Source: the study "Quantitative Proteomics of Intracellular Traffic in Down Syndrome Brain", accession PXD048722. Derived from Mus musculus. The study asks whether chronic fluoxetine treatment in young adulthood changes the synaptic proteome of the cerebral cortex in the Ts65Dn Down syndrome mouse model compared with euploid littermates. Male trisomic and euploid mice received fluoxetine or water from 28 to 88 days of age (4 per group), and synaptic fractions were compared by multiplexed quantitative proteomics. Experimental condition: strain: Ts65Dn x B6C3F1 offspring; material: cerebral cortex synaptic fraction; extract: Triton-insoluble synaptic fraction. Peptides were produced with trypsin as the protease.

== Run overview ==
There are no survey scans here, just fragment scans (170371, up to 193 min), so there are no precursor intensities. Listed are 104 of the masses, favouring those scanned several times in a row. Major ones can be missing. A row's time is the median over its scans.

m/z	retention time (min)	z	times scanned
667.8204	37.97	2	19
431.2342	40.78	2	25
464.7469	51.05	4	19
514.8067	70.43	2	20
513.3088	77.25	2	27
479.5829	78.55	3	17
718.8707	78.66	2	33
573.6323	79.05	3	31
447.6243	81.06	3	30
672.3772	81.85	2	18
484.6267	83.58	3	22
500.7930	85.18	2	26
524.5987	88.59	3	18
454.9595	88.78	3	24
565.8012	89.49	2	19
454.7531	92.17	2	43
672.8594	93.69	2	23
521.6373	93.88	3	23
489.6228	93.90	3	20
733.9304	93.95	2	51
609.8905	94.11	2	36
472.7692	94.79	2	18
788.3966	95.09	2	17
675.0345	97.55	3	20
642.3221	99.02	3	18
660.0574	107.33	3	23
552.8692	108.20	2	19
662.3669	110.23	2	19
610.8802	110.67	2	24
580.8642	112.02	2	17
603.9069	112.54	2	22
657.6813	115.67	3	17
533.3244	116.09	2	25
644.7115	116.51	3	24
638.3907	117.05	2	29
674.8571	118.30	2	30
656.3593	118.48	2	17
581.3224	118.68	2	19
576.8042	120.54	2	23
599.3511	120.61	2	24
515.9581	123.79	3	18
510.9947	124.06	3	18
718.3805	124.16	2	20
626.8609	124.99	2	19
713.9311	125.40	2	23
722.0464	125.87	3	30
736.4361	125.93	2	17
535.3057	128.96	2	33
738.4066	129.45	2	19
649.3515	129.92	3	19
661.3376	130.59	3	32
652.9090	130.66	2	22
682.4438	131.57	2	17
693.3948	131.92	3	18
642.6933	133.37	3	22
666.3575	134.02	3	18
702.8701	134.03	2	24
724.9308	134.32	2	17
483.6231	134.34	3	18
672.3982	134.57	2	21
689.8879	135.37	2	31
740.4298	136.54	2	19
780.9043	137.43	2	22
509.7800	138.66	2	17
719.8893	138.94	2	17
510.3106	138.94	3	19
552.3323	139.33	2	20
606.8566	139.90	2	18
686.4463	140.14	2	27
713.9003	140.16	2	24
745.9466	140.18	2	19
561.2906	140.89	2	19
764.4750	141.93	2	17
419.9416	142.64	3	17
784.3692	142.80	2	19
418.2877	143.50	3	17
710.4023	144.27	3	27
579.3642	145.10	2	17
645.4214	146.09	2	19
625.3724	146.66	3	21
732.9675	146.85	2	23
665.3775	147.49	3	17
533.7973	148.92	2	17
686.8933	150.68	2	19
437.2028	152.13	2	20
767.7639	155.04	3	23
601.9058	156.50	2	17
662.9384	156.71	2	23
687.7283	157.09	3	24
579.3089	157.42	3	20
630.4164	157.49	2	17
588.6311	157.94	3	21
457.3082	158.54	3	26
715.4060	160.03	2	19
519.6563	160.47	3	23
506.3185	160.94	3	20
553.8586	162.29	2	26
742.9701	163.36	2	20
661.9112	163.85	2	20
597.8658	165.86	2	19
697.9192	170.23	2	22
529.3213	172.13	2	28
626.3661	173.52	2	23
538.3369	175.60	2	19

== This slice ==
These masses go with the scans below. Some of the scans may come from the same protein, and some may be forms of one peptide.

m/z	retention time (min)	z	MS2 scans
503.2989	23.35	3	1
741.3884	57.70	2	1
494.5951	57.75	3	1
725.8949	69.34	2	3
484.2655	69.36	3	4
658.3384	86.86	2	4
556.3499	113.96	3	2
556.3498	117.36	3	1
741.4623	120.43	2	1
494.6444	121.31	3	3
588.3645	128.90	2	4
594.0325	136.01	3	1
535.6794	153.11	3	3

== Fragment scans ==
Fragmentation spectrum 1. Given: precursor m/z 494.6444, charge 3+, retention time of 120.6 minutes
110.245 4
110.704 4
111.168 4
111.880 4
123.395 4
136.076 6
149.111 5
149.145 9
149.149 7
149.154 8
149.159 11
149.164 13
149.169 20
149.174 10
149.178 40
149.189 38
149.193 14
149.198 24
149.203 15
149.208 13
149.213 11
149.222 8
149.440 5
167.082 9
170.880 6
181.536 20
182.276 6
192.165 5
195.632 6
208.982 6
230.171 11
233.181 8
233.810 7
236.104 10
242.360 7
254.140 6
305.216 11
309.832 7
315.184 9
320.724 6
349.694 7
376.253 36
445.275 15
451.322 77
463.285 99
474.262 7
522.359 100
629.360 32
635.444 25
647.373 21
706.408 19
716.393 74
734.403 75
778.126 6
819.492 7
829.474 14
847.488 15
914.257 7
Assignments:
451.322: y1 +K(tmtpro)
522.359: y2 +A
635.444: y3 +L
376.253: b1 +(tmtpro)-A
463.285: b2 +S
647.373: b4 +PS
734.403: b5 +S
847.488: b6 +L
445.275: b2-H2O
629.360: b4-H2O
716.393: b5-H2O
829.474: b6-H2O
706.408: a5
819.492: a6
305.216: whole tag
Peptide: (tmtpro)-ASPSSLLAK(tmtpro) - 0.99
Protein: Transmembrane protein 94 (Tmem94, Q7TSH8)

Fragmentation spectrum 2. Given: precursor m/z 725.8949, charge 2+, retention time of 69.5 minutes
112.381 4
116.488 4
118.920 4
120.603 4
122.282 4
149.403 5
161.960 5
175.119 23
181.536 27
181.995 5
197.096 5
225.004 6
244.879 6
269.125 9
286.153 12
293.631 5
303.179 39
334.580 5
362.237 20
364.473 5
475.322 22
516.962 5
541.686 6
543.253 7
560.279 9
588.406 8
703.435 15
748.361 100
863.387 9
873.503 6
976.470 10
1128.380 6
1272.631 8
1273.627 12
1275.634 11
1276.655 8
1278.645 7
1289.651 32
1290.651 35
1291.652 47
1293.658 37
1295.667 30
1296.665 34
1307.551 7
Assignments:
175.119: y1 +R
303.179: y2 +Q
560.279: y5 +AGE
748.361: y7 +ST
863.387: y8 +D
976.470: y9 +I
362.237: b1 +(tmtpro)-G
475.322: b2 +I
588.406: b3 +I
703.435: b4 +D
286.153: y2-NH3
543.253: y5-NH3
873.503: b6-H2O
Peptide: (tmtpro)-GIIDSTAGEQR - 0.99
Protein: Plasma membrane calcium-transporting ATPase 4 (Atp2b4, Q6Q477)

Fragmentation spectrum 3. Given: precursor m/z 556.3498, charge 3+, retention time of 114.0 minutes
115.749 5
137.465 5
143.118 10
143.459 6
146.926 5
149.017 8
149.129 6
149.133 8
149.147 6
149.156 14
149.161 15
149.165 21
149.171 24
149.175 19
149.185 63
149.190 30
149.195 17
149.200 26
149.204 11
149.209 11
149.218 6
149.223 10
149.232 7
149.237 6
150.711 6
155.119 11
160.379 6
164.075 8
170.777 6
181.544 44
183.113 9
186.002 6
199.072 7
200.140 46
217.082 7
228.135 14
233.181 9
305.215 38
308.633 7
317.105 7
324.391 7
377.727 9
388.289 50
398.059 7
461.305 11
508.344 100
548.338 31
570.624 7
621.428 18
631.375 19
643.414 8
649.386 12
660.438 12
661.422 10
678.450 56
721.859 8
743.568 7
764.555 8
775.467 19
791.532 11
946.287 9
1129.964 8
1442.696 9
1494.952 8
Assignments:
508.344: y2 +GK(tmtpro)
621.428: y3 +I
678.450: y4 +G
791.532: y5 +L
228.135: b2 +NL
660.438: b3 +K(tmtpro)
775.467: b4 +D
661.422: y4-NH3
643.414: b3-NH3
200.140: a2
631.375: internal-K(tmtpro)DT-H2O
649.386: internal-K(tmtpro)DT
305.215: whole tag
Peptide: NLK(tmtpro)DTLGIGK(tmtpro) - 0.50; or NLK(tmtpro)DTLGLGK(tmtpro) - 0.50
Protein: SH2/SH3 adapter protein Nck1 (Nck1, Q99M51) (or a close relative)

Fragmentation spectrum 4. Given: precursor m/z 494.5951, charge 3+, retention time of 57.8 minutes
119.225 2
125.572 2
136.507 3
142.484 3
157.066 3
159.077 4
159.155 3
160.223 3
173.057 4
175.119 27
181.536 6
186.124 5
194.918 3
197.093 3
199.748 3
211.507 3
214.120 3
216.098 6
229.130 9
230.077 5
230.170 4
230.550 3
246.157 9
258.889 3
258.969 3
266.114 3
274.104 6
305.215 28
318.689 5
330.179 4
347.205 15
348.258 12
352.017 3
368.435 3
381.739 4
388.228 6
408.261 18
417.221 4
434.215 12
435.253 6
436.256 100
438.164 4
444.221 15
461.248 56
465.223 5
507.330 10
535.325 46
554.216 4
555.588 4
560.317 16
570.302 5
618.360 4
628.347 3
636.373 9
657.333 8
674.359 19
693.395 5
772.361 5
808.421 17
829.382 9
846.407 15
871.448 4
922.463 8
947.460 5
Assignments:
175.119: y1 +R
246.157: y2 +A
347.205: y3 +T
461.248: y4 +N
560.317: y5 +V
674.359: y6 +N
846.407: y8 +GD
947.460: y9 +T
436.256: b1 +(tmtpro)-M
535.325: b2 +V
636.373: b3 +T
693.395: b4 +G
808.421: b5 +D
922.463: b6 +N
229.130: y2-NH3
330.179: y3-NH3
444.221: y4-NH3
657.333: y6-NH3
772.361: y7-NH3
829.382: y8-NH3
465.223: y9-H2O²⁺
618.360: b3-H2O
408.261: a1
507.330: a2
159.077: internal-TG
173.057: internal-GD
186.124: internal-NV-CO
214.120: internal-NV
216.098: internal-NT
230.077: internal-DN
274.104: internal-TGD
305.215: whole tag
Peptide: (tmtpro)-MVTGDNVNTAR - 0.99
Protein: Plasma membrane calcium-transporting ATPase 4 (Atp2b4, Q6Q477)

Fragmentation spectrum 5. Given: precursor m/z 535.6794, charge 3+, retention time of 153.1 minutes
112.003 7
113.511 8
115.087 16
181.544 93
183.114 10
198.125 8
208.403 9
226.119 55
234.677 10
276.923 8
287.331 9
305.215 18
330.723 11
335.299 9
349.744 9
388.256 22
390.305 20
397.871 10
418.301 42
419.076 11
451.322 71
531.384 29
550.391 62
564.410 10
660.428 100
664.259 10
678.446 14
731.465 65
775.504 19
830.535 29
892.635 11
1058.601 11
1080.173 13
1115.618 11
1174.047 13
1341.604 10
Assignments:
451.322: y1 +K(tmtpro)
550.391: y2 +V
678.446: y3 +Q
775.504: y4 +P
388.256: y4²⁺
418.301: b1 +(tmtpro)-I
531.384: b2 +L
660.428: b3 +E
731.465: b4 +A
830.535: b5 +V
390.305: a1
198.125: internal-PQ-CO
226.119: internal-PQ
305.215: whole tag
Peptide: (tmtpro)-ILEAVPQVK(tmtpro) - 0.99
Protein: GMP reductase 1 (Gmpr, Q9DCZ1)

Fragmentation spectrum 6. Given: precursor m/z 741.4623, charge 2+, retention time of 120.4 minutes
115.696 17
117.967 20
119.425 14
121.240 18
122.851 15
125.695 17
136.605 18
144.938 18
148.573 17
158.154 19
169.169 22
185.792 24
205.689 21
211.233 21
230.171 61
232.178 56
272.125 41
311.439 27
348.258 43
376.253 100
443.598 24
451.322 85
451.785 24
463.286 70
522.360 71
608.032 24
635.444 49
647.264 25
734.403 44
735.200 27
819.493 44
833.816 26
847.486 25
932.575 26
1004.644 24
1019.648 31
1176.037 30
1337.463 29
Same neutral mass as scan 1, in a different charge state and at about the same time. Shared peaks include scan 1's b1, b2, b5, b6, y1, y2 and y3.
Assignments:
451.322: y1 +K(tmtpro)
522.360: y2 +A
635.444: y3 +L
1019.648: y7
376.253: b1 +(tmtpro)-A
463.286: b2 +S
734.403: b5 +PSS
847.486: b6 +L
348.258: a1
819.493: a6
272.125: internal-SPS
Peptide: (tmtpro)-ASPSSLLAK(tmtpro) - 0.99
Protein: Transmembrane protein 94 (Tmem94, Q7TSH8)

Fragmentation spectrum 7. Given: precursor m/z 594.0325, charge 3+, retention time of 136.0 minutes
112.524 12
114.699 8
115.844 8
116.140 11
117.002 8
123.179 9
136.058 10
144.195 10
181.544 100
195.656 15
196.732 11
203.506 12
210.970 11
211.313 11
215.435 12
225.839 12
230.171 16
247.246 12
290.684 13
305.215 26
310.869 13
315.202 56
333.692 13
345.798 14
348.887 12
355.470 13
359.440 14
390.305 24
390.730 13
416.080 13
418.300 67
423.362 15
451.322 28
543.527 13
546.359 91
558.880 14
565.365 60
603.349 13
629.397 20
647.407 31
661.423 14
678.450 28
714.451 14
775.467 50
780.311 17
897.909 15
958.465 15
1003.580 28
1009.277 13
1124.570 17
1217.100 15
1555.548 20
Assignments:
451.322: y1 +K(tmtpro)
565.365: y2 +N
678.450: y3 +I
418.300: b1 +(tmtpro)-I
546.359: b2 +Q
647.407: b3 +T
775.467: b4 +Q
1003.580: b6 +ID
661.423: y3-NH3
629.397: b3-H2O
390.305: a1
305.215: whole tag
Peptide: (tmtpro)-IQTQIDVINK(tmtpro) - 0.99
Protein: a variant or close relative of Plasma membrane calcium-transporting ATPase 4 (Atp2b4, Q6Q477)

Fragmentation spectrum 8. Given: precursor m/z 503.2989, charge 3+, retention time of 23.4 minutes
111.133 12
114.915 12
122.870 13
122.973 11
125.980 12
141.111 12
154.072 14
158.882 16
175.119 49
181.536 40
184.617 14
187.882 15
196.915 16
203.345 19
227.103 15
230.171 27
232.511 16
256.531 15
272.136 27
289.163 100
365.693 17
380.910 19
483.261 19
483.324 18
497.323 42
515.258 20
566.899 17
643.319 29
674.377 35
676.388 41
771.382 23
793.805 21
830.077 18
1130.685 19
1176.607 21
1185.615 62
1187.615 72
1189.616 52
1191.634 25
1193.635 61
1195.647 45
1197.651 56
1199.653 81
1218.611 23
Assignments:
175.119: y1 +R
289.163: y2 +N
515.258: y4 +PE
643.319: y6 +GA
771.382: y7 +Q
497.323: b4²⁺
272.136: y2-NH3
Peptide: (tmtpro)-K(tmtpro)QGAPENR - 0.99
Protein: Plasma membrane calcium-transporting ATPase 4 (Atp2b4, Q6Q477)

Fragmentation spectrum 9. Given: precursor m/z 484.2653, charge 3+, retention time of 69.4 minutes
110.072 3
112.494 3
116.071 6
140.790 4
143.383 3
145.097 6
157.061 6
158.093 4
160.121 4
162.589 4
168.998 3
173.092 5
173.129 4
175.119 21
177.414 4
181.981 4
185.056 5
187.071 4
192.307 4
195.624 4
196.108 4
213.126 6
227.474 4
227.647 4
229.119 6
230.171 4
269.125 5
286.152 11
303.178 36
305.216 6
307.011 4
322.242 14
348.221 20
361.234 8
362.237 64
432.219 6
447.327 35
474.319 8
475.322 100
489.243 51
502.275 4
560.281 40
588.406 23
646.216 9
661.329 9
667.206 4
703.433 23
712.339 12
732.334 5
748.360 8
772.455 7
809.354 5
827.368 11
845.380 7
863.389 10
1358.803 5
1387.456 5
The same neutral mass as scan 2, in a different charge state and at about the same time. The peaks in common include that scan's b2, b3, b4, y1, y2, y5, y7 and y8.
Assignments:
175.119: y1 +R
303.178: y2 +Q
432.219: y3 +E
489.243: y4 +G
560.281: y5 +A
661.329: y6 +T
748.360: y7 +S
863.389: y8 +D
362.237: b1 +(tmtpro)-G
475.322: b2 +I
588.406: b3 +I
703.433: b4 +D
158.093: y1-NH3
286.152: y2-NH3
845.380: y8-H2O
772.455: b5-H2O
447.327: a2
145.097: internal-TA-CO
173.092: internal-TA
187.071: internal-GE
229.119: internal-ID
305.216: whole tag
Peptide: (tmtpro)-GIIDSTAGEQR - 0.99
Protein: Plasma membrane calcium-transporting ATPase 4 (Atp2b4, Q6Q477)

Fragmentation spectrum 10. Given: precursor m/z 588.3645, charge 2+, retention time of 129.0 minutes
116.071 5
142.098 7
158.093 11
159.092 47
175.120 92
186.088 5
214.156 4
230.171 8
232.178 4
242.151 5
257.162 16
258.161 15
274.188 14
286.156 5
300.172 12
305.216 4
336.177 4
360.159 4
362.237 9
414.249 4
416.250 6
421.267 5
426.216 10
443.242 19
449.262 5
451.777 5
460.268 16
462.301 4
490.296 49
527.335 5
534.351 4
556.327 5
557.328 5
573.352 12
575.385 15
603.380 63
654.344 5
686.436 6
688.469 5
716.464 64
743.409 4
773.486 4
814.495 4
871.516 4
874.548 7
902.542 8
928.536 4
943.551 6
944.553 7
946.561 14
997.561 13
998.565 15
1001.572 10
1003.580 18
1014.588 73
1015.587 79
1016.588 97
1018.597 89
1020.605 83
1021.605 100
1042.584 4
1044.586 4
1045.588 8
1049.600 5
Assignments:
175.120: y1 +R
274.188: y2 +V
460.268: y3 +W
573.352: y4 +L
686.436: y5 +I
814.495: y6 +Q
362.237: b1 +(tmtpro)-G
490.296: b2 +Q
603.380: b3 +I
716.464: b4 +L
902.542: b5 +W
158.093: y1-NH3
257.162: y2-NH3
443.242: y3-NH3
556.327: y4-NH3
462.301: a2
575.385: a3
688.469: a4
874.548: a5
159.092: imm W
305.216: whole tag
Peptide: (tmtpro)-GQILWVR - 0.99
Protein: Plasma membrane calcium-transporting ATPase 4 (Atp2b4, Q6Q477)

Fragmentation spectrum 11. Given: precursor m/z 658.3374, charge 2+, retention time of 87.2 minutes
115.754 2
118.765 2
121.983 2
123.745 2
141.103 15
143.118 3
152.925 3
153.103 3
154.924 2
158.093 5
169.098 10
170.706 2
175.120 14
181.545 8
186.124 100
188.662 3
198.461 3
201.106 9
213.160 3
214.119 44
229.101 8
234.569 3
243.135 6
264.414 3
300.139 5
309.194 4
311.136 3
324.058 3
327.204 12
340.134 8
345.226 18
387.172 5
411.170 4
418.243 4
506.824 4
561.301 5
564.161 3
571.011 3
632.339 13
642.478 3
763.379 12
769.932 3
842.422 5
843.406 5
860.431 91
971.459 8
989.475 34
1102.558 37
Assignments:
175.120: y1 +R
345.226: y3 +GL
561.301: y5 +SE
632.339: y6 +A
763.379: y7 +M
860.431: y8 +P
989.475: y9 +E
1102.558: y10 +I
214.119: b2 +NV
327.204: b3 +I
971.459: b9
158.093: y1-NH3
843.406: y8-NH3
309.194: b3-H2O
186.124: a2
201.106: internal-PM-CO
213.160: internal-VI
229.101: internal-PM
243.135: internal-IE
300.139: internal-PMA
387.172: internal-PMAS
Peptide: NVIEPMASEGLR - 0.99
Protein: Plasma membrane calcium-transporting ATPase 4 (Atp2b4, Q6Q477)

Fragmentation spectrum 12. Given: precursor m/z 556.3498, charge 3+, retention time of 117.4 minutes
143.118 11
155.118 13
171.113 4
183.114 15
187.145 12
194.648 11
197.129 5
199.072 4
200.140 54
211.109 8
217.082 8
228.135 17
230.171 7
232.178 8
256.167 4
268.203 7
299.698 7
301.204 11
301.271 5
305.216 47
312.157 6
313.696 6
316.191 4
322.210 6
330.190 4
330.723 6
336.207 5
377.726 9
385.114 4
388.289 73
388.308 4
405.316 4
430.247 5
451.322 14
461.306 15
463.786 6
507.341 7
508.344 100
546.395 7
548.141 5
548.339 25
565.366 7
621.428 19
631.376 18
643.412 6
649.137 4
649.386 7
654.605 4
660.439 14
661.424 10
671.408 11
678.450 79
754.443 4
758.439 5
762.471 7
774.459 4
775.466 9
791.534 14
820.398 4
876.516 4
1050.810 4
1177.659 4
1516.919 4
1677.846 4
Assignments:
451.322: y1 +K(tmtpro)
508.344: y2 +G
621.428: y3 +I
678.450: y4 +G
791.534: y5 +L
228.135: b2 +NL
660.439: b3 +K(tmtpro)
330.723: b3²⁺
775.466: b4 +D
876.516: b5 +T
661.424: y4-NH3
211.109: b2-NH3
643.412: b3-NH3
322.210: b3-NH3²⁺
758.439: b4-NH3
430.247: b5-NH3²⁺
200.140: a2
143.118: internal-LG-CO
171.113: internal-LG
199.072: internal-DT-H2O
217.082: internal-DT
546.395: internal-LK(tmtpro)
548.339: internal-K(tmtpro)D
631.376: internal-K(tmtpro)DT-H2O
649.386: internal-K(tmtpro)DT
762.471: internal-LK(tmtpro)DT
305.216: whole tag
Peptide: NLK(tmtpro)DTLGIGK(tmtpro) - 0.50; or NLK(tmtpro)DTLGLGK(tmtpro) - 0.50
Protein: SH2/SH3 adapter protein Nck1 (Nck1, Q99M51) (or a close relative)

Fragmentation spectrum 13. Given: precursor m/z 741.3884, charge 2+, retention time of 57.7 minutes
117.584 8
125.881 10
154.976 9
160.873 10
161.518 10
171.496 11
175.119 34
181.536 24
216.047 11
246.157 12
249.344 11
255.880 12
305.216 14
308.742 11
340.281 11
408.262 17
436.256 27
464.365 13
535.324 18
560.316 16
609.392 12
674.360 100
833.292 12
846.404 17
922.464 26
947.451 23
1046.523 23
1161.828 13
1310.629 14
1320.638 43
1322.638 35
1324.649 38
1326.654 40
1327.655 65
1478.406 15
Same neutral mass as scan 4, at another charge and at about the same time. The peaks in common include that scan's b2, b6, y1, y2, y5, y6, y8 and y9.
Assignments:
175.119: y1 +R
246.157: y2 +A
560.316: y5 +VNT
674.360: y6 +N
846.404: y8 +GD
947.451: y9 +T
1046.523: y10 +V
436.256: b1 +(tmtpro)-M
535.324: b2 +V
922.464: b6
408.262: a1
305.216: whole tag
Peptide: (tmtpro)-MVTGDNVNTAR - 0.99
Protein: Plasma membrane calcium-transporting ATPase 4 (Atp2b4, Q6Q477)

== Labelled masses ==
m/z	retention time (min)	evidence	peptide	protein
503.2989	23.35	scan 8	(tmtpro)-K(tmtpro)QGAPENR	Atp2b4
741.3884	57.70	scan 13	(tmtpro)-MVTGDNVNTAR	Atp2b4
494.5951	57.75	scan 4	(tmtpro)-MVTGDNVNTAR	Atp2b4
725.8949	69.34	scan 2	(tmtpro)-GIIDSTAGEQR	Atp2b4
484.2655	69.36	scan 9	(tmtpro)-GIIDSTAGEQR	Atp2b4
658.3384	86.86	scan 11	NVIEPMASEGLR	Atp2b4
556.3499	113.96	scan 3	NLK(tmtpro)DTLGIGK(tmtpro) (I or L uncertain)	Nck1 (or a close relative)
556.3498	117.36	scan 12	NLK(tmtpro)DTLGIGK(tmtpro) (I or L uncertain)	Nck1 (or a close relative)
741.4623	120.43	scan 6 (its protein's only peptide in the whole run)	(tmtpro)-ASPSSLLAK(tmtpro)	Tmem94 (rests on one peptide)
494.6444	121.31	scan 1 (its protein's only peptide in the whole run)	(tmtpro)-ASPSSLLAK(tmtpro)	Tmem94 (rests on one peptide)
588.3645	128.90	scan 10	(tmtpro)-GQILWVR	Atp2b4
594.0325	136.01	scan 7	(tmtpro)-IQTQIDVINK(tmtpro)	a variant or close relative of Atp2b4
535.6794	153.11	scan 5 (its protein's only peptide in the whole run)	(tmtpro)-ILEAVPQVK(tmtpro)	Gmpr (rests on one peptide)

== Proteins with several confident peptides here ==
- Scans 2, 4, 7, 8, 9, 10, 11 and 13: 6 peptides of Plasma membrane calcium-transporting ATPase 4 (Atp2b4, Q6Q477) or of its close relatives.